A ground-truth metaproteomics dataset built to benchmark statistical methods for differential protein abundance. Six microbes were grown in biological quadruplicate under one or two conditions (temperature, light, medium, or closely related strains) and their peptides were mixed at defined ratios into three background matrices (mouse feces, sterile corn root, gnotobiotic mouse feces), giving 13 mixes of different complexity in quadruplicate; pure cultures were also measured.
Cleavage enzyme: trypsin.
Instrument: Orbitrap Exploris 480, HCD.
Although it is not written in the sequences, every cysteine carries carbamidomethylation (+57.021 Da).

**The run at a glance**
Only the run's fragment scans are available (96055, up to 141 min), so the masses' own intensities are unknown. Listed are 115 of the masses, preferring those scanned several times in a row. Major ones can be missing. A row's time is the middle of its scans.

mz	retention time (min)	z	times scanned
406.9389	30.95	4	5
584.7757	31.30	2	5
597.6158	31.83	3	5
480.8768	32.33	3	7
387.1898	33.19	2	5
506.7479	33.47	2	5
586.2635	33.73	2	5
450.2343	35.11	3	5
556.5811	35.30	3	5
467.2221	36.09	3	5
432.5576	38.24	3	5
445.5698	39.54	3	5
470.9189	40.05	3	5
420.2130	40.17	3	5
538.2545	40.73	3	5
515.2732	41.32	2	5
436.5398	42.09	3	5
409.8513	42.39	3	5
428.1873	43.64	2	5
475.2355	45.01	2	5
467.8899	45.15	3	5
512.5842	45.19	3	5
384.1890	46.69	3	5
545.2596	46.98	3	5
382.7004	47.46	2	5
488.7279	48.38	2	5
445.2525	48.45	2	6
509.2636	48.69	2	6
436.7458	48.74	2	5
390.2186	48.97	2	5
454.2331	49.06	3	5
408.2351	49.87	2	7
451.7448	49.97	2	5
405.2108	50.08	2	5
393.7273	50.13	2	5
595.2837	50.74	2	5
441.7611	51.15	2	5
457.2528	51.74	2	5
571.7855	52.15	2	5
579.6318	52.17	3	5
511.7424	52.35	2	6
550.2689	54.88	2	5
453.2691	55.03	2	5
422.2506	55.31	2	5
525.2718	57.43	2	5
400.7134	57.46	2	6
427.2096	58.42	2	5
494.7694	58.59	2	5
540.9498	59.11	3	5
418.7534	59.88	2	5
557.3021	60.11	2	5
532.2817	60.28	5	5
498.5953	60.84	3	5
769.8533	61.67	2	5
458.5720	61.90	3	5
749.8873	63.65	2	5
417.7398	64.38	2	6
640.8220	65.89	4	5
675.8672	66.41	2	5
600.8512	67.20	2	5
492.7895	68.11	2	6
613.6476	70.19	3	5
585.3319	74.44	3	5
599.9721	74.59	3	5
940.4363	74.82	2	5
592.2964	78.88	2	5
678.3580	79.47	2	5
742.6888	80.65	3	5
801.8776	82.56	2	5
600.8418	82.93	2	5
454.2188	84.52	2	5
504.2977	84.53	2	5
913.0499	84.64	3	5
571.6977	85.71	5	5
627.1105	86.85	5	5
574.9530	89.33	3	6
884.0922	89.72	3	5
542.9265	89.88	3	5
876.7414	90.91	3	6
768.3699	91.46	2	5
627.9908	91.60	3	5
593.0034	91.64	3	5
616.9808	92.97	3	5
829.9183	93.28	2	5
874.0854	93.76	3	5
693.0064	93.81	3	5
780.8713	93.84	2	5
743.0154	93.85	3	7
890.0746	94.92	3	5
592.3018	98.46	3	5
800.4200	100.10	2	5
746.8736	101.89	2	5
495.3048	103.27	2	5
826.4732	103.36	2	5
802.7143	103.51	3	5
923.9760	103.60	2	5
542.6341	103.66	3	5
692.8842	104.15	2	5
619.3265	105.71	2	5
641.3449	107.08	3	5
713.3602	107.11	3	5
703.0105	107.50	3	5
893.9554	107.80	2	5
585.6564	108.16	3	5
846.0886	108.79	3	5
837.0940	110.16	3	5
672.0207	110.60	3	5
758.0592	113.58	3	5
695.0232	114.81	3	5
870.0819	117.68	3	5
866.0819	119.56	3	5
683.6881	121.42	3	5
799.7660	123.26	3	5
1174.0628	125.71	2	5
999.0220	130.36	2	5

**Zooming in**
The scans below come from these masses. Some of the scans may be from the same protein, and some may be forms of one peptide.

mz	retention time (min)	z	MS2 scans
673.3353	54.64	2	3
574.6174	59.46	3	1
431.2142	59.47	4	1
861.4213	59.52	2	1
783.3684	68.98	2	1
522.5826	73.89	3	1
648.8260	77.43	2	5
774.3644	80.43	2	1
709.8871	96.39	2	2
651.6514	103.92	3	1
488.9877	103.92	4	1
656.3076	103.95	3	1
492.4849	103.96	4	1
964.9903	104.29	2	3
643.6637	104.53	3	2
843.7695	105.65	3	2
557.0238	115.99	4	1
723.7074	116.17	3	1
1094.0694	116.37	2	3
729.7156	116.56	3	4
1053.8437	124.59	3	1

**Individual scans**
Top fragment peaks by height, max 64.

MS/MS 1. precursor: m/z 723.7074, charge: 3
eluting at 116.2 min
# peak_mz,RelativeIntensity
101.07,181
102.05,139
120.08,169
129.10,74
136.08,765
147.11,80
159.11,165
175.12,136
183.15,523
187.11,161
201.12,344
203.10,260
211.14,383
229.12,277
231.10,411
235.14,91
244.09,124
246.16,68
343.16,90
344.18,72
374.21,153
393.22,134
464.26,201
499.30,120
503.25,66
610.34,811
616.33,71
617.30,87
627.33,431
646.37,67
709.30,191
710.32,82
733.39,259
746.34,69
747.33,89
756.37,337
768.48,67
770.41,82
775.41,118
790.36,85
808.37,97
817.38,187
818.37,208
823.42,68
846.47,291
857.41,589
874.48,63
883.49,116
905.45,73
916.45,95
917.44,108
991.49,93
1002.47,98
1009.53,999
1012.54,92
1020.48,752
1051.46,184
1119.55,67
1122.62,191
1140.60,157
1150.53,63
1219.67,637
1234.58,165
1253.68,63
Fragment annotation: 101.07 [imm Q] | 102.05 [imm E] | 136.08 [imm Y] | 175.12 [y1] | 183.15 [a2] | 211.14 [b2] | 374.21 [int. PIY] | 503.25 [int. PIYE] | 616.33 [b5] | 617.30 [y6] | 746.34 [y7] | 770.41 [b7] | 817.38 [y8] | 883.49 [b8] | 916.45 [y9] | 1012.54 [b9] | 1140.60 [b10] | 1253.68 [b11]
Best hit: IPIYEPGLEQLVAENT[Dehydrated]STGR
How sure: 0.30
Alternative assignments: IPIYEPGLEQLVAENTST[Dehydrated]GR (0.30); IPIYEPGLEQLVAENTS[Dehydrated]TGR (0.15)
Too few site-determining ions to place the modification firmly.
Source protein: UDP-glucose 6-dehydrogenase (rkpK, Q1MD23, Rhizobium johnstonii), if the peptide is right

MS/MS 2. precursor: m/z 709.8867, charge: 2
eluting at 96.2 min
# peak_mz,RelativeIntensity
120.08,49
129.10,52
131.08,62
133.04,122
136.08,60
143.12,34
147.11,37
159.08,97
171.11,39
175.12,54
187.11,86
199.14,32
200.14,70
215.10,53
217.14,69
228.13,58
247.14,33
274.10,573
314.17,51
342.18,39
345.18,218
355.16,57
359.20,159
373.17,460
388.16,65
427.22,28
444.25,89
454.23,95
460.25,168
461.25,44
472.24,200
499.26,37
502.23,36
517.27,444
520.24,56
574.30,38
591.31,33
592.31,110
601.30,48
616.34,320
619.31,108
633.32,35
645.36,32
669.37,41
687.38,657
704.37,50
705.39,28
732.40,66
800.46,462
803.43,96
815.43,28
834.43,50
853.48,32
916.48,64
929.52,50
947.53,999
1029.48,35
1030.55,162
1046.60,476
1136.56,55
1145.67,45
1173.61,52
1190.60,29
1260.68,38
Fragment annotation: 120.08 [imm F] | 131.08 [a2] | 143.12 [int. AV-CO] | 159.08 [b2] | 171.11 [int. AV] | 175.12 [y1] | 187.11 [int. DV-CO] | 199.14 [int. VV] | 215.10 [int. DV] | 228.13 [int. AVG] | 247.14 [int. VF] | 274.10 [b3] | 314.17 [int. DVV] | 342.18 [y3-NH3] | 345.18 [a4] | 355.16 [b4-H2O] | 359.20 [y3] | 373.17 [b4] | 444.25 [a5] | 454.23 [b5-H2O] | 460.25 [y4] | 472.24 [b5] | 499.26 [y5-H2O] | 517.27 [y5] | 591.31 [a6] | 601.30 [b6-H2O] | 616.34 [y6] | 619.31 [b6] | 669.37 [y7-H2O] | 687.38 [y7] | 732.40 [b7] | 800.46 [y8] | 803.43 [b8] | 929.52 [y9-H2O] | 947.53 [y9] | 1046.60 [y10] | 1145.67 [y11]
Best hit: SADVVFIAVGTPSR
How sure: 0.99
Source protein: UDP-glucose 6-dehydrogenase (rkpK, Q1MD23, Rhizobium johnstonii)

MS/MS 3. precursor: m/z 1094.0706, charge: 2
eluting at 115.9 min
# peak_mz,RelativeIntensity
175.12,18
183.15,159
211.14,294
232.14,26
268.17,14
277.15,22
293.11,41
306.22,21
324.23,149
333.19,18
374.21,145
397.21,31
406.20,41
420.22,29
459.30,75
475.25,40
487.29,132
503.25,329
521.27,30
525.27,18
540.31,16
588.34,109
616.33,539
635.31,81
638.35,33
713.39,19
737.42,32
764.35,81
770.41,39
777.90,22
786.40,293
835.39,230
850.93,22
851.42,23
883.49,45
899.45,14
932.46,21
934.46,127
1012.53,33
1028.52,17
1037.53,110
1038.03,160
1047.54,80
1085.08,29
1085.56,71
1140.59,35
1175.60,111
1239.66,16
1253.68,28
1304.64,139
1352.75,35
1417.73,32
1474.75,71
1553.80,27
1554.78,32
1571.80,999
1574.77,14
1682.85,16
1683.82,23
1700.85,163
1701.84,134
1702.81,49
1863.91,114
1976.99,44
Fragment annotation: 175.12 [y1] | 183.15 [a2] | 211.14 [b2] | 232.14 [y2] | 268.17 [int. PGL] | 277.15 [int. IY] | 293.11 [int. YE] | 306.22 [b3-H2O] | 324.23 [b3] | 333.19 [y3] | 374.21 [int. PIY] | 397.21 [int. EPGL] | 406.20 [int. IYE] | 420.22 [y4] | 459.30 [a4] | 487.29 [b4] | 503.25 [int. PIYE] | 521.27 [y5] | 525.27 [int. PGLEQ] | 588.34 [a5] | 616.33 [b5] | 635.31 [y6] | 638.35 [int. PGLEQL] | 713.39 [b6] | 764.35 [y7] | 770.41 [b7] | 786.40 [y15^2] | 835.39 [y8] | 850.93 [y16^2] | 883.49 [b8] | 932.46 [y17^2] | 934.46 [y9] | 1012.53 [b9] | 1028.52 [y19-H2O^2] | 1037.53 [y19^2] | 1038.03 [y19^2+i] | 1047.54 [y10] | 1085.56 [prec-NH3^2] | 1140.59 [b10] | 1175.60 [y11] | 1253.68 [b11] | 1304.64 [y12] | 1352.75 [b12] | 1417.73 [y13] | 1474.75 [y14] | 1553.80 [y15-H2O] | 1554.78 [y15-NH3] | 1571.80 [y15] | 1683.82 [y16-NH3] | 1700.85 [y16] | 1863.91 [y17] | 1976.99 [y18]
Best hit: IPIYEPGLEQLVAENTSTGR
How sure: 0.99
Source protein: UDP-glucose 6-dehydrogenase (rkpK, Q1MD23, Rhizobium johnstonii)

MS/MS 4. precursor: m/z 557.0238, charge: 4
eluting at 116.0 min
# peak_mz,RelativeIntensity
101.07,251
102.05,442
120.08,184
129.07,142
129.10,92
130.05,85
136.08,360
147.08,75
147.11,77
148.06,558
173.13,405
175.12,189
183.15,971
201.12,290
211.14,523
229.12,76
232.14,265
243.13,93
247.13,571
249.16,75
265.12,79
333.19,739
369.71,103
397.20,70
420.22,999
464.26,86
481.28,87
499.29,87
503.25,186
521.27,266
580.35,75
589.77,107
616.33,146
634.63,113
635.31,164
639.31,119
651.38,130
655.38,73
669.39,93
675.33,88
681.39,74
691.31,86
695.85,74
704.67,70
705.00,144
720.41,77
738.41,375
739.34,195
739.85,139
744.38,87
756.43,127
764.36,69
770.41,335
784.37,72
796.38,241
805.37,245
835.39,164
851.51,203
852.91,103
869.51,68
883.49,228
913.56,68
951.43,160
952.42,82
Compared with scan 3, the neutral mass is about 37.94 Da heavier. The peaks in common include scan 3's y1, y2, y3, y4, y5, y6, y7 and y8. Moved by the same mass, divided by the ion's charge: scan 3's y15^2 to 805.37, y17^2 to 951.43.
Fragment annotation: 101.07 [imm Q] | 102.05 [imm E] | 136.08 [imm Y] | 175.12 [y1] | 183.15 [a2] | 211.14 [b2] | 232.14 [y2] | 333.19 [y3] | 420.22 [y4] | 503.25 [int. PIYE] | 521.27 [y5] | 616.33 [b5] | 635.31 [y6] | 764.36 [y7] | 770.41 [b7] | 796.38 [y15-H2O^2] | 805.37 [y15^2] | 835.39 [y8] | 883.49 [b8] | 951.43 [y17^2]
Best hit: IPIYEPGLEQLVAENTSTGR and a calcium ion in place of two protons (+37.947 Da), position not fixed by the fragments
How sure: 0.90
Source protein: UDP-glucose 6-dehydrogenase (rkpK, Q1MD23, Rhizobium johnstonii)

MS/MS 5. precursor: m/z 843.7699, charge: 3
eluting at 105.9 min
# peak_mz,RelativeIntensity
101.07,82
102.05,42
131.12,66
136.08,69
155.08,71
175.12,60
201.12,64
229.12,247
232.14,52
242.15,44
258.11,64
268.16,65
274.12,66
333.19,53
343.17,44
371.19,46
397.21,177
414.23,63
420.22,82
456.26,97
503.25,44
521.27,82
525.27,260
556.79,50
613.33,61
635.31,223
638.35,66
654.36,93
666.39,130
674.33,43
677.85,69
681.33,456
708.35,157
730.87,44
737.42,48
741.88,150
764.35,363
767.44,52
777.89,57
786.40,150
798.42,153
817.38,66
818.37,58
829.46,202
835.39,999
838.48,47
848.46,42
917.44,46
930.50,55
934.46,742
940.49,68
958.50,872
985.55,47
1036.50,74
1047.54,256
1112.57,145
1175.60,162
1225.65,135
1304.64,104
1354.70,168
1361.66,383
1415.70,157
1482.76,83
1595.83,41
Compared with scan 3, the neutral mass is about 342.16 Da heavier. Recurring here: that scan's y6, y7, y8, y9, y10, y11, y12 and y15^2. Moved by the same mass: that scan's b3 to 666.39 (b6 here), b4 to 829.46 (b7 here), b5 to 958.50 (b8 here), b7 to 1112.57 (b10 here), b8 to 1225.65 (b11 here).
Fragment annotation: 101.07 [imm Q] | 102.05 [a1] | 136.08 [imm Y] | 155.08 [int. PG] | 175.12 [y1] | 232.14 [y2] | 242.15 [int. QL] | 258.11 [int. EQ] | 268.16 [int. PGL] | 333.19 [y3] | 343.17 [b3] | 371.19 [int. LEQ] | 397.21 [int. EPGL] | 420.22 [y4] | 456.26 [b4] | 503.25 [y5-H2O] | 521.27 [y5] | 525.27 [int. PGLEQ] | 556.79 [b10^2] | 613.33 [b11^2] | 635.31 [y6] | 638.35 [int. PGLEQL] | 666.39 [b6] | 677.85 [b12^2] | 741.88 [b13^2] | 764.35 [y7] | 777.89 [y15-NH3^2] | 786.40 [y15^2] | 798.42 [b14^2] | 817.38 [y8-H2O] | 818.37 [y8-NH3] | 829.46 [b7] | 835.39 [y8] | 917.44 [y9-NH3] | 930.50 [a8] | 934.46 [y9] | 940.49 [b8-H2O] | 958.50 [b8] | 1047.54 [y10] | 1112.57 [b10] | 1175.60 [y11] | 1225.65 [b11] | 1304.64 [y12] | 1354.70 [b12] | 1482.76 [b13] | 1595.83 [b14]
Best hit: EGRIPIYEPGLEQLVAENTSTGR
How sure: 0.99
Source protein: UDP-glucose 6-dehydrogenase (rkpK, Q1MD23, Rhizobium johnstonii)

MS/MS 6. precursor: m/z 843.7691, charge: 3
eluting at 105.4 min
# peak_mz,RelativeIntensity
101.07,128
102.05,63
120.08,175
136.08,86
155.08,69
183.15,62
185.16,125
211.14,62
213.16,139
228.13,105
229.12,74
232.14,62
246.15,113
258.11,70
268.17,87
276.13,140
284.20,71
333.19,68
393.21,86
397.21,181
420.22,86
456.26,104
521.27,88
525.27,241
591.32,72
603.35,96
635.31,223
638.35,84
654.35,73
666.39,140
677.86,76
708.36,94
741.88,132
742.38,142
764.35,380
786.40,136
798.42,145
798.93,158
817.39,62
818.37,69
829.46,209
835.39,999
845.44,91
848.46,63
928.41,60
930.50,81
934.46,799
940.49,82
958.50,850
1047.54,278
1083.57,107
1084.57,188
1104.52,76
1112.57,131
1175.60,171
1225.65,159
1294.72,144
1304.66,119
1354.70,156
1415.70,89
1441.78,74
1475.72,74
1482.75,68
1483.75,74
The same precursor as scan 5 and at about the same time. The peaks in common include that scan's y6, y7, y8, y9, y10, y11, y12 and y15^2.
Fragment annotation: 101.07 [imm Q] | 102.05 [a1] | 136.08 [imm Y] | 155.08 [int. PG] | 183.15 [int. IP-CO] | 185.16 [int. LV-CO] | 211.14 [int. IP] | 213.16 [int. LV] | 232.14 [y2] | 258.11 [int. EQ] | 268.17 [int. PGL] | 284.20 [int. LVA] | 333.19 [y3] | 397.21 [int. EPGL] | 420.22 [y4] | 456.26 [b4] | 521.27 [y5] | 525.27 [int. PGLEQ] | 635.31 [y6] | 638.35 [int. PGLEQL] | 666.39 [b6] | 677.86 [b12^2] | 741.88 [b13^2] | 742.38 [b13^2+i] | 764.35 [y7] | 786.40 [y15^2] | 798.42 [b14^2] | 798.93 [b14^2+i] | 817.39 [y8-H2O] | 818.37 [y8-NH3] | 829.46 [b7] | 835.39 [y8] | 930.50 [a8] | 934.46 [y9] | 940.49 [b8-H2O] | 958.50 [b8] | 1047.54 [y10] | 1084.57 [a10] | 1112.57 [b10] | 1175.60 [y11] | 1225.65 [b11] | 1304.66 [y12] | 1354.70 [b12] | 1482.75 [b13] | 1483.75 [b13+i]
Best hit: EGRIPIYEPGLEQLVAENTSTGR
How sure: 0.99
Source protein: UDP-glucose 6-dehydrogenase (rkpK, Q1MD23, Rhizobium johnstonii)

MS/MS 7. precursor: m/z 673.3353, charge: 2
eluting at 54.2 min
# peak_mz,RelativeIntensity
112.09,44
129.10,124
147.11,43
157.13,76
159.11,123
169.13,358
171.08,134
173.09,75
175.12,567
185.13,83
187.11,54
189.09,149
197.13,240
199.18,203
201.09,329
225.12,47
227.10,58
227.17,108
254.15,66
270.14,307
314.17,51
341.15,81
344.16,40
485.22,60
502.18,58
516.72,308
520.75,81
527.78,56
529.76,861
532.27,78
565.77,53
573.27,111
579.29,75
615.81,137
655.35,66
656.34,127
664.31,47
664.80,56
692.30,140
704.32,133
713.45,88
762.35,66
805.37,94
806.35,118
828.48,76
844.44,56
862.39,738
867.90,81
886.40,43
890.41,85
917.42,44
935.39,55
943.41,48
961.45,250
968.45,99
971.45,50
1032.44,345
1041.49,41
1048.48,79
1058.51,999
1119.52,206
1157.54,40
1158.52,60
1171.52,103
Fragment annotation: 112.09 [imm R-NH3] | 169.13 [int. VP-CO] | 171.08 [b2-H2O] | 175.12 [y1] | 189.09 [b2] | 197.13 [int. VP] | 254.15 [int. PVG] | 270.14 [b3-H2O] | 520.75 [y10-H2O^2] | 529.76 [y10^2] | 532.27 [y4] | 579.29 [y11^2] | 704.32 [y6] | 805.37 [y7] | 862.39 [y8] | 961.45 [y9] | 1041.49 [y10-NH3] | 1058.51 [y10]
Best hit: STVPVGTGDEVER
How sure: 0.99
Source protein: UDP-glucose 6-dehydrogenase (rkpK, Q1MD23, Rhizobium johnstonii)

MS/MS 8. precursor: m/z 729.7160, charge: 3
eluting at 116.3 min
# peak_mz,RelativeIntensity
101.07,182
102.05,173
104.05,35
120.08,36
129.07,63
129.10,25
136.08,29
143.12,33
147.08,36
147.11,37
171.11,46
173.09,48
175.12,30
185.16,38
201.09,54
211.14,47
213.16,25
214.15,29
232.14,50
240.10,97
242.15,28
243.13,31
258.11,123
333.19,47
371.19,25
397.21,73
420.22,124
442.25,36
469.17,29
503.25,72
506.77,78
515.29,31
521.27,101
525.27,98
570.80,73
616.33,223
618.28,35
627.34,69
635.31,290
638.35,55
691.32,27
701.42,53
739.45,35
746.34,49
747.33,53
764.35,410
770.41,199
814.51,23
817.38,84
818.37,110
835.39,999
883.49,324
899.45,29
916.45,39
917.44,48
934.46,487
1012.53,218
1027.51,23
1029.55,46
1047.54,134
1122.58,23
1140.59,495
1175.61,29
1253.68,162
The same neutral mass as scan 3, at another charge and at about the same time. Recurring here: scan 3's y4, y5, y6, y7, y8, y9, y10 and y11.
Fragment annotation: 101.07 [imm Q] | 102.05 [imm E] | 136.08 [imm Y] | 143.12 [int. GL-CO] | 171.11 [int. GL] | 173.09 [int. AE-CO] | 175.12 [y1] | 185.16 [int. LV-CO] | 201.09 [int. AE] | 211.14 [b2] | 213.16 [int. LV] | 214.15 [int. QL-CO] | 232.14 [y2] | 240.10 [int. EQ-H2O] | 242.15 [int. QL] | 243.13 [int. LE] | 258.11 [int. EQ] | 333.19 [y3] | 371.19 [int. LEQ] | 397.21 [int. EPGL] | 420.22 [y4] | 503.25 [int. PIYE] | 521.27 [y5] | 525.27 [int. PGLEQ] | 616.33 [b5] | 618.28 [y6-NH3] | 635.31 [y6] | 638.35 [int. PGLEQL] | 746.34 [y7-H2O] | 747.33 [y7-NH3] | 764.35 [y7] | 770.41 [b7] | 817.38 [y8-H2O] | 818.37 [y8-NH3] | 835.39 [y8] | 883.49 [b8] | 916.45 [y9-H2O] | 917.44 [y9-NH3] | 934.46 [y9] | 1012.53 [b9] | 1047.54 [y10] | 1122.58 [b10-H2O] | 1140.59 [b10] | 1175.61 [y11] | 1253.68 [b11]
Best hit: IPIYEPGLEQLVAENTSTGR
How sure: 0.99
Source protein: UDP-glucose 6-dehydrogenase (rkpK, Q1MD23, Rhizobium johnstonii)

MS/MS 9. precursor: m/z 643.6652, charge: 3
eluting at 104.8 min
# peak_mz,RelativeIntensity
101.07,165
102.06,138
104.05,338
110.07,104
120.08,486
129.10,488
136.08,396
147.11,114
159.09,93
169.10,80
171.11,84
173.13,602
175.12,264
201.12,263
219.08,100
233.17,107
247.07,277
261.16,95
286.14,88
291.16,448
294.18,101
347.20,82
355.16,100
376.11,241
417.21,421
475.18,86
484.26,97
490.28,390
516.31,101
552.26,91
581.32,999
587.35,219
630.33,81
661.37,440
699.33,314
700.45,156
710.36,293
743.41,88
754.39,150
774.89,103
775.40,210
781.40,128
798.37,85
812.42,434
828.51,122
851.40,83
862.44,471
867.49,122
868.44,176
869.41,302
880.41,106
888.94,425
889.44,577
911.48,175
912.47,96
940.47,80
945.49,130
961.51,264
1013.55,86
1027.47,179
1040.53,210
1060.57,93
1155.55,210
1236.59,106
Fragment annotation: 102.06 [a1] | 120.08 [imm F] | 175.12 [y1] | 286.14 [int. ADV] | 355.16 [int. PAAD] | 661.37 [y5] | 775.40 [y6] | 798.37 [b8] | 851.40 [b9-H2O] | 862.44 [y7] | 869.41 [b9] | 961.51 [y8] | 1060.57 [y9]
Best hit: ETNPAADVAVVSNPEFLR
How sure: 0.90
Source protein: UDP-glucose 6-dehydrogenase (rkpK, Q1MD23, Rhizobium johnstonii)
Another precursor seems to contribute: MDEVIFEEFK (2+, m/z 643.80): 147.11 [y1] | 247.07 [b2] | 294.18 [y2] | 475.18 [b4] | 552.26 [y4] | 699.33 [y5] | 812.42 [y6] | 911.48 [y7] | 1040.53 [y8] | 1155.55 [y9]

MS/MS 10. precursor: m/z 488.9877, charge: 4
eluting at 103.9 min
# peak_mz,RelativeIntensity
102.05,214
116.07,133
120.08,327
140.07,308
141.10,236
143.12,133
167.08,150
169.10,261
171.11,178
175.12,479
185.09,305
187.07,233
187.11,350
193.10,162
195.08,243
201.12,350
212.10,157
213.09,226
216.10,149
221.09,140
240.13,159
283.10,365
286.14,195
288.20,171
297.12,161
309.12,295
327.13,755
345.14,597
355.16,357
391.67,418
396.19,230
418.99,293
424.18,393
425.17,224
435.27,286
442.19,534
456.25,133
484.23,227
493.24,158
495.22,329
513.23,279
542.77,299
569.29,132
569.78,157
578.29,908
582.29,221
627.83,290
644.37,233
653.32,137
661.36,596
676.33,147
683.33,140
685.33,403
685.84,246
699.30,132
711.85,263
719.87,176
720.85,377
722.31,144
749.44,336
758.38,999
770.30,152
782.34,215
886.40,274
Compared with scan 9, this peptide measures about 23.95 Da heavier. Recurring here: that scan's y1. Shifted by that mass: scan 9's y5 to 685.33, y7 to 886.40.
Fragment annotation: 102.05 [a1] | 120.08 [imm F] | 141.10 [int. PA-CO] | 143.12 [int. VA-CO] | 169.10 [int. PA] | 171.11 [int. VA] | 175.12 [y1] | 187.07 [int. AD] | 187.11 [int. VS] | 212.10 [int. NP] | 213.09 [b2-H2O] | 216.10 [int. TN] | 240.13 [int. PAA] | 286.14 [int. ADV] | 288.20 [y2] | 327.13 [b3-H2O] | 345.14 [b3] | 355.16 [int. PAAD] | 391.67 [y6-NH3^2] | 424.18 [b4-H2O] | 425.17 [b4-NH3] | 435.27 [y3] | 442.19 [b4] | 484.23 [y8-H2O^2] | 493.24 [y8^2] | 495.22 [b5-H2O] | 513.23 [b5] | 542.77 [y9^2] | 569.29 [y10-H2O^2] | 578.29 [y10^2] | 627.83 [y11^2] | 676.33 [y12-H2O^2] | 685.33 [y5] | 699.30 [b7] | 711.85 [y13-H2O^2] | 720.85 [y13^2] | 782.34 [y6-NH3] | 886.40 [y7]
Best hit: ETNPAADVAVVSNPEFLR plus an aluminium ion in place of three protons (+23.958 Da), site not determined
How sure: 0.90
Source protein: UDP-glucose 6-dehydrogenase (rkpK, Q1MD23, Rhizobium johnstonii)

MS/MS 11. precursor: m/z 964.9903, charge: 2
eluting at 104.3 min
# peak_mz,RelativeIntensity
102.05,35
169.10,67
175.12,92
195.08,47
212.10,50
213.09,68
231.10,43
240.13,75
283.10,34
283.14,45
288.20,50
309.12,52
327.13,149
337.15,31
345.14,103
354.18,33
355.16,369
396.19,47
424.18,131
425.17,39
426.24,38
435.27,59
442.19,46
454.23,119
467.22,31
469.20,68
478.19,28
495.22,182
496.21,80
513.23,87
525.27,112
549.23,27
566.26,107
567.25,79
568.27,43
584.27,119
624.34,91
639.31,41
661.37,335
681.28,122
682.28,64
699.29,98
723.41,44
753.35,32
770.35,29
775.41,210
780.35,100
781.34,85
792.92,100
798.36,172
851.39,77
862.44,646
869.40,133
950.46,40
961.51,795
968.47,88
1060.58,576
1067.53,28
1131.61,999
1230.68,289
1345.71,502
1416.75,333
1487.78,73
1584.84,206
The same neutral mass as scan 9, at another charge and at about the same time. Shared peaks include scan 9's b8, b9, y1, y5, y6, y7, y8 and y9.
Fragment annotation: 102.05 [a1] | 169.10 [int. PA] | 175.12 [y1] | 212.10 [int. NP] | 213.09 [b2-H2O] | 231.10 [b2] | 240.13 [int. PAA] | 283.14 [int. NPA] | 288.20 [y2] | 327.13 [b3-H2O] | 345.14 [b3] | 354.18 [int. NPAA] | 355.16 [int. PAAD] | 424.18 [b4-H2O] | 435.27 [y3] | 442.19 [b4] | 454.23 [int. PAADV] | 495.22 [b5-H2O] | 513.23 [b5] | 525.27 [int. PAADVA] | 566.26 [b6-H2O] | 584.27 [b6] | 661.37 [y5] | 681.28 [b7-H2O] | 699.29 [b7] | 775.41 [y6] | 780.35 [b8-H2O] | 781.34 [b8-NH3] | 792.92 [y15^2] | 798.36 [b8] | 851.39 [b9-H2O] | 862.44 [y7] | 869.40 [b9] | 950.46 [b10-H2O] | 961.51 [y8] | 968.47 [b10] | 1060.58 [y9] | 1067.53 [b11] | 1131.61 [y10] | 1230.68 [y11] | 1345.71 [y12] | 1416.75 [y13] | 1487.78 [y14] | 1584.84 [y15]
Best hit: ETNPAADVAVVSNPEFLR
How sure: 0.99
Source protein: UDP-glucose 6-dehydrogenase (rkpK, Q1MD23, Rhizobium johnstonii)

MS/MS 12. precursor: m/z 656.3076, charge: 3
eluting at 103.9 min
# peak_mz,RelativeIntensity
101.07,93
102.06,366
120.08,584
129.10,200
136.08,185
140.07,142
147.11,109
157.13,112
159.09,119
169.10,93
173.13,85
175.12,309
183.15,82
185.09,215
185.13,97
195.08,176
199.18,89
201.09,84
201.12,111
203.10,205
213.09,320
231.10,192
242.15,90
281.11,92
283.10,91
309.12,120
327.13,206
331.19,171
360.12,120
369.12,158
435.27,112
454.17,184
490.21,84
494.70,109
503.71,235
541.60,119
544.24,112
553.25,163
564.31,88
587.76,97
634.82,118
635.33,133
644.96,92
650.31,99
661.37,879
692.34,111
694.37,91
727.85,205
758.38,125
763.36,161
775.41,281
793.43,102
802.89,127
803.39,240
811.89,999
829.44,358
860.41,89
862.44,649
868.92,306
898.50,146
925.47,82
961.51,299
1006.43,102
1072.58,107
Against scan 9, this peptide measures about 37.93 Da heavier. Recurring here: scan 9's y1, y5, y6, y7 and y8.
Fragment annotation: 102.06 [a1] | 120.08 [imm F] | 169.10 [int. PA] | 175.12 [y1] | 203.10 [a2] | 213.09 [b2-H2O] | 231.10 [b2] | 327.13 [b3-H2O] | 331.19 [y5^2] | 435.27 [y3] | 541.60 [y15^3] | 564.31 [y4] | 650.31 [prec-H2O^3] | 661.37 [y5] | 692.34 [y12^2] | 727.85 [y13^2] | 758.38 [y6-NH3] | 763.36 [y14^2] | 775.41 [y6] | 802.89 [y15-H2O^2] | 803.39 [y15-NH3^2] | 811.89 [y15^2] | 860.41 [y16-NH3^2] | 862.44 [y7] | 868.92 [y16^2] | 961.51 [y8] | 1006.43 [b10]
Best hit: ETNPAADVAVVSNPEFLR, carrying a calcium ion in place of two protons (+37.947 Da) at an undetermined site
How sure: 0.90
Source protein: UDP-glucose 6-dehydrogenase (rkpK, Q1MD23, Rhizobium johnstonii)

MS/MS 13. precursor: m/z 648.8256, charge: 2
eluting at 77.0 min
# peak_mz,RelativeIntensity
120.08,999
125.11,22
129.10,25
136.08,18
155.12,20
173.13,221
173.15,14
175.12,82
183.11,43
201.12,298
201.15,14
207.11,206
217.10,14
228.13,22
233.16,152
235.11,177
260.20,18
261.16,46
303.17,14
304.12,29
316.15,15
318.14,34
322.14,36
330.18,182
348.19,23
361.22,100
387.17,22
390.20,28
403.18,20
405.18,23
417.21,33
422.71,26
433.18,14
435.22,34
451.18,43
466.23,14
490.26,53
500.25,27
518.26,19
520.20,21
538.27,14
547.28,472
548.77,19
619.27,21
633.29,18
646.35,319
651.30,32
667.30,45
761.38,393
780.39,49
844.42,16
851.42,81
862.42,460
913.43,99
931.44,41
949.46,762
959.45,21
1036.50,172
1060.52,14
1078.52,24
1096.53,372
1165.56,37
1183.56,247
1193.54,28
Fragment annotation: 120.08 [imm F] | 173.13 [a2] | 175.12 [y1] | 183.11 [b2-H2O] | 201.12 [b2] | 207.11 [int. SF-CO] | 235.11 [int. SF] | 322.14 [int. SFS] | 330.18 [b3-H2O] | 348.19 [b3] | 361.22 [y3] | 403.18 [int. STDV] | 417.21 [b4-H2O] | 422.71 [y8-H2O^2] | 435.22 [b4] | 451.18 [int. FSTD] | 466.23 [y9-H2O^2] | 490.26 [y4] | 518.26 [b5-H2O] | 547.28 [y5] | 548.77 [y10^2] | 633.29 [b6-H2O] | 646.35 [y6] | 651.30 [b6] | 761.38 [y7] | 844.42 [y8-H2O] | 862.42 [y8] | 931.44 [y9-H2O] | 949.46 [y9] | 1078.52 [y10-H2O] | 1096.53 [y10] | 1183.56 [y11]
Best hit: LSFSTDVGESVR
How sure: 0.99
Source protein: UDP-glucose 6-dehydrogenase (rkpK, Q1MD23, Rhizobium johnstonii)
Another precursor seems to contribute: FIGQAIEYEAR (2+, m/z 648.83): 261.16 [b2] | 667.30 [y5] | 780.39 [y6] | 851.42 [y7] | 1036.50 [y9]

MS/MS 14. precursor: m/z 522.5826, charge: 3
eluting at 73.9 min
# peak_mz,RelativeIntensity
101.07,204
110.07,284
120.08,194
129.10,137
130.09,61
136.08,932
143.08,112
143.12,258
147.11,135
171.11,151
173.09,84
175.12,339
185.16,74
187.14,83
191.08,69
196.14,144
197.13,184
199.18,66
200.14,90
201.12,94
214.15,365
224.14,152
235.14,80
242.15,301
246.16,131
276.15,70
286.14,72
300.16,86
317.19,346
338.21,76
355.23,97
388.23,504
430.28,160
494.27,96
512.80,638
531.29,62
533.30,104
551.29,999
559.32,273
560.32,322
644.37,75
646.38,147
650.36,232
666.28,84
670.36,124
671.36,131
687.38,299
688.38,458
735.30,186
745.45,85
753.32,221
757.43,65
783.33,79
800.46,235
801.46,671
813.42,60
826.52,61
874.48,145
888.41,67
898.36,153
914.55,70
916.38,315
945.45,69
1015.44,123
Fragment annotation: 110.07 [imm H] | 136.08 [imm Y] | 175.12 [y1] | 246.16 [y2] | 276.15 [y5^2] | 317.19 [y3] | 388.23 [y4] | 551.29 [y5] | 650.36 [y6] | 666.28 [b7] | 735.30 [b8-H2O] | 753.32 [b8] | 813.42 [y7] | 898.36 [b9-H2O] | 916.38 [b9] | 1015.44 [b10]
Best hit: GDGHADLSYVYAAAR
How sure: 0.99
Source protein: UDP-glucose 6-dehydrogenase (rkpK, Q1MD23, Rhizobium johnstonii)
Another precursor seems to contribute: QLLQELAAR (2+, m/z 521.31): 242.15 [b2] | 355.23 [b3] | 430.28 [y4] | 559.32 [y5] | 687.38 [y6] | 800.46 [y7]

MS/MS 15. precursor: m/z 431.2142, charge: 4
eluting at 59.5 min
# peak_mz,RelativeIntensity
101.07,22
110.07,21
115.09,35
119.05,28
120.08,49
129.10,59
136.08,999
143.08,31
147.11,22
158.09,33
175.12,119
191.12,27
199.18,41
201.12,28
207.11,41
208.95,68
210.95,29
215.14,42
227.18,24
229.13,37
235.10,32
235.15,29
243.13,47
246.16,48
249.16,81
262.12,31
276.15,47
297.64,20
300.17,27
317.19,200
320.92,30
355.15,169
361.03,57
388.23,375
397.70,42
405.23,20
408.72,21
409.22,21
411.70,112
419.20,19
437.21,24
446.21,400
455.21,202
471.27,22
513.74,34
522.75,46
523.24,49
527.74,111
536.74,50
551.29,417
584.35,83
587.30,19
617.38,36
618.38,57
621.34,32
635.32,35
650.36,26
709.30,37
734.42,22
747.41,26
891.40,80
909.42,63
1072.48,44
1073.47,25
Compared with scan 14, this peptide measures about 156.10 Da heavier. Shared peaks include that scan's y1, y2, y3, y4, y5, y5^2 and y6. Moved by the same mass: that scan's b8 to 909.42 (b9 here), b9 to 1072.48 (b10 here).
Fragment annotation: 110.07 [imm H] | 115.09 [int. AA-CO] | 136.08 [imm Y] | 143.08 [int. AA] | 158.09 [y1-NH3] | 175.12 [y1] | 201.12 [int. LS] | 229.13 [y2-NH3] | 246.16 [y2] | 262.12 [b5^2] | 276.15 [y5^2] | 297.64 [b6^2] | 300.17 [y3-NH3] | 317.19 [y3] | 355.15 [b7^2] | 388.23 [y4] | 411.70 [b8^2] | 446.21 [b9-H2O^2] | 455.21 [b9^2] | 527.74 [b10-H2O^2] | 536.74 [b10^2] | 551.29 [y5] | 650.36 [y6] | 709.30 [b7] | 891.40 [b9-H2O] | 909.42 [b9] | 1072.48 [b10]
Best hit: RGDGHADLSYVYAAAR
How sure: 0.99
Source protein: UDP-glucose 6-dehydrogenase (rkpK, Q1MD23, Rhizobium johnstonii)

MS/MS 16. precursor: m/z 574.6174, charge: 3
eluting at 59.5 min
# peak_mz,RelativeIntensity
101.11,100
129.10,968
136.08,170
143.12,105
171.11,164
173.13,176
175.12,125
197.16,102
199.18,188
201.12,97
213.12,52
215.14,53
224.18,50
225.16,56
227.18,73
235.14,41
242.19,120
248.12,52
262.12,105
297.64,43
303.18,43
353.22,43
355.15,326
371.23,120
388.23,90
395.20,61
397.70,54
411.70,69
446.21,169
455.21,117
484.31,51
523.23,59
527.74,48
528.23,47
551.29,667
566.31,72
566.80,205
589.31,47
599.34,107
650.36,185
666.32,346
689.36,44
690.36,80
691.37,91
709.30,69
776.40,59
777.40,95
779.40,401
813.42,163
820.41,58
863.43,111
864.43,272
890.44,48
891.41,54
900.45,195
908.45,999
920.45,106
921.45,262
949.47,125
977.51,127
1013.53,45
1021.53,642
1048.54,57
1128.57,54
The same neutral mass as scan 15, in a different charge state and at about the same time. The peaks in common include scan 15's b7, b7^2, b8^2, b9^2, y1, y4, y5 and y6.
Fragment annotation: 136.08 [imm Y] | 175.12 [y1] | 262.12 [b5^2] | 297.64 [b6^2] | 355.15 [b7^2] | 388.23 [y4] | 411.70 [b8^2] | 446.21 [b9-H2O^2] | 455.21 [b9^2] | 523.23 [b5] | 527.74 [b10-H2O^2] | 528.23 [b10-NH3^2] | 551.29 [y5] | 650.36 [y6] | 709.30 [b7] | 813.42 [y7] | 891.41 [b9-H2O] | 900.45 [y8] | 1128.57 [y10]
Best hit: RGDGHADLSYVYAAAR
How sure: 0.99
Source protein: UDP-glucose 6-dehydrogenase (rkpK, Q1MD23, Rhizobium johnstonii)
Another precursor seems to contribute: VAISSTMGPGVK (2+, m/z 573.81): 171.11 [b2] | 371.23 [b4] | 689.36 [y7] | 776.40 [y8] | 863.43 [y9]

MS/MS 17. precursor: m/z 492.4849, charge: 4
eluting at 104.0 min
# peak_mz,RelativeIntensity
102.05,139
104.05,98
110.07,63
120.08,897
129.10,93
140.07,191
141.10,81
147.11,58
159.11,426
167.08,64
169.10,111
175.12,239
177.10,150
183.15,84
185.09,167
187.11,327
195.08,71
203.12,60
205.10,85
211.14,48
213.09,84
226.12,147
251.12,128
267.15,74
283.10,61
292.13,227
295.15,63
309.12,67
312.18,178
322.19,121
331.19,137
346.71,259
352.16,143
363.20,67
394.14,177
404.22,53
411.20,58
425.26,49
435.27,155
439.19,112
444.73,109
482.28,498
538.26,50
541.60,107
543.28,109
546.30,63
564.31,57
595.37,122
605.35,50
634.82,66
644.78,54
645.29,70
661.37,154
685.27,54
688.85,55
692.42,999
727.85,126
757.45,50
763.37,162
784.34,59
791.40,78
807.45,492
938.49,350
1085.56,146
Fragment annotation: -
Best hit: no reliable match

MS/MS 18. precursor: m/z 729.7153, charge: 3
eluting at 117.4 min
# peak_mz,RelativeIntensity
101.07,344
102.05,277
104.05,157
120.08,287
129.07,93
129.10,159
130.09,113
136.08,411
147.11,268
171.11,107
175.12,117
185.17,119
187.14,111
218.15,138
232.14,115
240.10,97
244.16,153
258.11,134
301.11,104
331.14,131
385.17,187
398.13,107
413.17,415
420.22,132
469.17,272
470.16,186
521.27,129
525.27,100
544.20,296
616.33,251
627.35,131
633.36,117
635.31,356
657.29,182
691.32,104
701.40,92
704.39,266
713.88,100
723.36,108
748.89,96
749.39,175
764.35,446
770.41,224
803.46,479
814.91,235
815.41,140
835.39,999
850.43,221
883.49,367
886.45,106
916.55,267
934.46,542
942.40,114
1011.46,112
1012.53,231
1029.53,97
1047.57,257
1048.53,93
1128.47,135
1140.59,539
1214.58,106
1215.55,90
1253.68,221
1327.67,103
Same precursor as scan 8. The peaks in common include scan 8's y1, y2, y4, y5, y6, y7, y8 and y9.
Fragment annotation: 101.07 [imm Q] | 102.05 [imm E] | 136.08 [imm Y] | 175.12 [y1] | 232.14 [y2] | 420.22 [y4] | 521.27 [y5] | 525.27 [int. PGLEQ] | 616.33 [b5] | 635.31 [y6] | 764.35 [y7] | 770.41 [b7] | 835.39 [y8] | 883.49 [b8] | 934.46 [y9] | 1012.53 [b9] | 1029.53 [y10-H2O] | 1140.59 [b10] | 1253.68 [b11]
Best hit: IPIYEPGLEQLVAENTSTGR
How sure: 0.99
Source protein: UDP-glucose 6-dehydrogenase (rkpK, Q1MD23, Rhizobium johnstonii)

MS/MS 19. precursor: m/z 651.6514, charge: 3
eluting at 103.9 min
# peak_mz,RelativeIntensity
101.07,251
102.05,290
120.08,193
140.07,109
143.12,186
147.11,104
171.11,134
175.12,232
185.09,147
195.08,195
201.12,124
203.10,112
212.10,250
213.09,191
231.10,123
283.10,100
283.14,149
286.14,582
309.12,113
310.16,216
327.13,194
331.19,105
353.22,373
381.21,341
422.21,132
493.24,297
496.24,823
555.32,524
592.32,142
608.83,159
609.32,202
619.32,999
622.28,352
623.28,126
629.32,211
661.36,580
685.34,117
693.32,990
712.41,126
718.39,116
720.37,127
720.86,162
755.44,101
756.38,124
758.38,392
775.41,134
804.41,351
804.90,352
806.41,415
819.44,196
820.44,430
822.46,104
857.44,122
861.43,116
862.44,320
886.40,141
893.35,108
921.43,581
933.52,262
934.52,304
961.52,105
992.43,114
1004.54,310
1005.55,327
Compared with scan 9, this peptide measures about 23.96 Da heavier. The peaks in common include scan 9's y1, y5, y6, y7 and y8. Shifted by that mass: scan 9's b9 to 893.35.
Fragment annotation: 102.05 [a1] | 120.08 [imm F] | 175.12 [y1] | 203.10 [a2] | 213.09 [b2-H2O] | 231.10 [b2] | 283.14 [int. NPA] | 327.13 [b3-H2O] | 331.19 [y5^2] | 661.36 [y5] | 685.34 [y12^2] | 720.86 [y13^2] | 756.38 [y14^2] | 758.38 [y6-NH3] | 775.41 [y6] | 804.90 [y15^2] | 862.44 [y7] | 893.35 [b9] | 961.52 [y8] | 992.43 [b10]
Best hit: ETNPAADVAVVSNPEFLR with an aluminium ion in place of three protons (+23.958 Da); the site is not settled
How sure: 0.90
Source protein: UDP-glucose 6-dehydrogenase (rkpK, Q1MD23, Rhizobium johnstonii)

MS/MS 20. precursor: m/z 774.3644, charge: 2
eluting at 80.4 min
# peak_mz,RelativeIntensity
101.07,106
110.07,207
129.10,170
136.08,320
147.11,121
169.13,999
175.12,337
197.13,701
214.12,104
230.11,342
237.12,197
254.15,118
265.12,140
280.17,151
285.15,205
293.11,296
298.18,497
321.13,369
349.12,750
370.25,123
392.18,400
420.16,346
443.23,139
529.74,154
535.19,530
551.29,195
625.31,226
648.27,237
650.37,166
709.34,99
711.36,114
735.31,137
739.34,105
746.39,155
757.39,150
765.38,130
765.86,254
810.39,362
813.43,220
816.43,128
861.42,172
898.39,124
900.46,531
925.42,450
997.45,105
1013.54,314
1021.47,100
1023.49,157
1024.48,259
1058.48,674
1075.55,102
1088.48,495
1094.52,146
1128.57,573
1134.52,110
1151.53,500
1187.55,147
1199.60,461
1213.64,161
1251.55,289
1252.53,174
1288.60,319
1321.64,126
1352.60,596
Against scan 14, the neutral mass is about 18.01 Da lighter. Recurring here: scan 14's y1, y5, y6 and y7. Moved by the same mass: that scan's b7 to 648.27, b8 to 735.31, b10 to 997.45.
Fragment annotation: 110.07 [imm H] | 136.08 [imm Y] | 175.12 [y1] | 214.12 [int. AAA] | 321.13 [a4] | 349.12 [b4] | 420.16 [b5] | 535.19 [b6] | 551.29 [y5] | 648.27 [b7] | 650.37 [y6] | 735.31 [b8] | 765.86 [prec-NH3^2] | 813.43 [y7] | 900.46 [y8] | 997.45 [b10] | 1013.54 [y9] | 1128.57 [y10] | 1199.60 [y11]
Best hit: GD[Dehydrated]GHADLSYVYAAAR
How sure: 0.85
Source protein: UDP-glucose 6-dehydrogenase (rkpK, Q1MD23, Rhizobium johnstonii)

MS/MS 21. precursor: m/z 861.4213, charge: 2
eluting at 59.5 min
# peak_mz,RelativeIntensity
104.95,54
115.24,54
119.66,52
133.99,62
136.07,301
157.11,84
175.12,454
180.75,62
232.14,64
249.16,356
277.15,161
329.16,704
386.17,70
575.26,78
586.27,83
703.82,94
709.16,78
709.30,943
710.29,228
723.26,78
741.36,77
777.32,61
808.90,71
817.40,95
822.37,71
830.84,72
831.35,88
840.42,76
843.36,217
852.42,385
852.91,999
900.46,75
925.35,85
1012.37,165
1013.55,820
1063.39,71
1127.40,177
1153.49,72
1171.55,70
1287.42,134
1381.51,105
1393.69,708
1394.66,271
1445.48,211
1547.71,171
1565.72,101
The same neutral mass as scan 16, in a different charge state and at about the same time. Recurring here: scan 16's b7, y1 and y8.
Fragment annotation: 136.07 [imm Y] | 157.11 [y1-H2O] | 175.12 [y1] | 329.16 [b3] | 386.17 [b4] | 586.27 [b11^2] | 709.30 [b7] | 822.37 [b8] | 852.42 [prec-H2O^2] | 852.91 [prec-NH3^2] | 900.46 [y8] | 1013.55 [y9] | 1171.55 [b11] | 1393.69 [y13] | 1547.71 [b15] | 1565.72 [y15]
Best hit: RGDGHADLSYVYAAAR
How sure: 0.90
Source protein: UDP-glucose 6-dehydrogenase (rkpK, Q1MD23, Rhizobium johnstonii)

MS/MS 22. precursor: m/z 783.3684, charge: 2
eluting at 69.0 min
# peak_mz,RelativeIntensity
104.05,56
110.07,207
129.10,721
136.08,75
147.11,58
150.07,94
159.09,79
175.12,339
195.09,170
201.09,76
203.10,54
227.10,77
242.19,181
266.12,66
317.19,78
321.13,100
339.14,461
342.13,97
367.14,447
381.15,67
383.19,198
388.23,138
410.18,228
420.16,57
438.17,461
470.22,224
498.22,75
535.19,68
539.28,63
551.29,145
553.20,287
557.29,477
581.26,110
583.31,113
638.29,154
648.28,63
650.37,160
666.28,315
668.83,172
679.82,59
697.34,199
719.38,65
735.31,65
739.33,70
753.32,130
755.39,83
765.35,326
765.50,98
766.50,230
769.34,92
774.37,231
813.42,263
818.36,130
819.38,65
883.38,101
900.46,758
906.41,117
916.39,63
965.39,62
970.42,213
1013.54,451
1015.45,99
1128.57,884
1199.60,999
Same neutral mass as scan 14, in a different charge state, but 5 min earlier. The peaks in common include that scan's b9, b10, y1, y3, y4, y5, y6 and y7.
Fragment annotation: 110.07 [imm H] | 136.08 [imm Y] | 175.12 [y1] | 195.09 [int. GH] | 266.12 [int. GHA] | 317.19 [y3] | 339.14 [a4] | 367.14 [b4] | 381.15 [int. DGHA] | 388.23 [y4] | 410.18 [a5] | 420.16 [b5-H2O] | 438.17 [b5] | 535.19 [b6-H2O] | 551.29 [y5] | 553.20 [b6] | 648.28 [b7-H2O] | 650.37 [y6] | 666.28 [b7] | 668.83 [y12^2] | 697.34 [y13^2] | 735.31 [b8-H2O] | 774.37 [prec-H2O^2] | 813.42 [y7] | 900.46 [y8] | 916.39 [b9] | 1013.54 [y9] | 1015.45 [b10] | 1128.57 [y10] | 1199.60 [y11]
Best hit: GDGHADLSYVYAAAR
How sure: 0.99
Source protein: UDP-glucose 6-dehydrogenase (rkpK, Q1MD23, Rhizobium johnstonii)

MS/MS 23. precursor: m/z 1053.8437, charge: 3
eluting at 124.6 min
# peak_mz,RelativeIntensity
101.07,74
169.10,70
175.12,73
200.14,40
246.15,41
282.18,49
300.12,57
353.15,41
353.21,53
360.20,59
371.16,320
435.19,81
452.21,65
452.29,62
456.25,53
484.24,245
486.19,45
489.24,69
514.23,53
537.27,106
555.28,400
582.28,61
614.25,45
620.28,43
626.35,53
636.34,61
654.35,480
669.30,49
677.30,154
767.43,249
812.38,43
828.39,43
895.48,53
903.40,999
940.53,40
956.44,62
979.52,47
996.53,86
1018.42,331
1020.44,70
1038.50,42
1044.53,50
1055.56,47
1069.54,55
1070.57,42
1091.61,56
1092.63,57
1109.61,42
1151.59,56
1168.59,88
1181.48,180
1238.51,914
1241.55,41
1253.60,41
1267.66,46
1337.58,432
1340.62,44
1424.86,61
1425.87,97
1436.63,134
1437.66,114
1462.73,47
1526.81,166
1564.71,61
Fragment annotation: 101.07 [imm Q] | 169.10 [int. PA] | 175.12 [y1] | 246.15 [y2] | 282.18 [int. PAI] | 300.12 [b3] | 353.15 [b4-H2O] | 360.20 [y3] | 371.16 [b4] | 435.19 [int. VGYD] | 452.21 [y8^2] | 452.29 [int. PAIAV] | 456.25 [a5] | 484.24 [b5] | 489.24 [y4] | 537.27 [b6-H2O] | 555.28 [b6] | 620.28 [y5] | 626.35 [a7] | 636.34 [b7-H2O] | 654.35 [b7] | 669.30 [y12^2] | 677.30 [y6] | 767.43 [b8] | 895.48 [b9] | 903.40 [y8] | 996.53 [b10] | 1018.42 [y9] | 1091.61 [b11-H2O] | 1109.61 [b11] | 1181.48 [y10] | 1238.51 [y11] | 1337.58 [y12] | 1436.63 [y13] | 1564.71 [y14]
Best hit: DSPAIAVIQTLQDNGAQVVGYDPEGMENAR as its M+1 isotope
How sure: 0.90
Source protein: UDP-glucose 6-dehydrogenase (rkpK, Q1MD23, Rhizobium johnstonii)

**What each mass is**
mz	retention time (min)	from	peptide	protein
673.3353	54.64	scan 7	STVPVGTGDEVER	rkpK
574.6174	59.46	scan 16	RGDGHADLSYVYAAAR	rkpK
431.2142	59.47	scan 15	RGDGHADLSYVYAAAR	rkpK
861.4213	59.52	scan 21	RGDGHADLSYVYAAAR	rkpK
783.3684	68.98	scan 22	GDGHADLSYVYAAAR	rkpK
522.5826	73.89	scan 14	GDGHADLSYVYAAAR	rkpK
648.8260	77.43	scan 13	LSFSTDVGESVR	rkpK
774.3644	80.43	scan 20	GD[Dehydrated]GHADLSYVYAAAR	rkpK
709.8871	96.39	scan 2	SADVVFIAVGTPSR	rkpK
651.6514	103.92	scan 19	ETNPAADVAVVSNPEFLR plus an aluminium ion in place of three protons (+23.958 Da), site not determined	rkpK
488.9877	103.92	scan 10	ETNPAADVAVVSNPEFLR + an aluminium ion in place of three protons (+23.958 Da) (site open)	rkpK
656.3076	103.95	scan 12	ETNPAADVAVVSNPEFLR with a calcium ion in place of two protons (+37.947 Da); the site is not settled	rkpK
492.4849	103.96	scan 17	unknown	-
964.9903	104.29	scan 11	ETNPAADVAVVSNPEFLR	rkpK
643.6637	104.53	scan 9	ETNPAADVAVVSNPEFLR	rkpK
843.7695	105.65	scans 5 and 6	EGRIPIYEPGLEQLVAENTSTGR	rkpK
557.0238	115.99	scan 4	IPIYEPGLEQLVAENTSTGR with a calcium ion in place of two protons (+37.947 Da); the site is not settled	rkpK
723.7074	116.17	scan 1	IPIYEPGLEQLVAENT[Dehydrated]STGR (only a guess)	rkpK, if the peptide is right
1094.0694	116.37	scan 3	IPIYEPGLEQLVAENTSTGR	rkpK
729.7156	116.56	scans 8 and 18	IPIYEPGLEQLVAENTSTGR	rkpK
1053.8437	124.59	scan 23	DSPAIAVIQTLQDNGAQVVGYDPEGMENAR as its M+1 isotope	rkpK

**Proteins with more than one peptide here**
- Scans 2, 3, 4, 5, 6, 7, 8, 9, 10, 11, 12, 13, 14, 15, 16, 18, 19, 20, 21, 22 and 23: 9 peptides of UDP-glucose 6-dehydrogenase (rkpK, Q1MD23, Rhizobium johnstonii). These scans cover residues 41-105, 121-133, 137-154 and 332-361 of its 442 residues. Scan 1 may belong here too.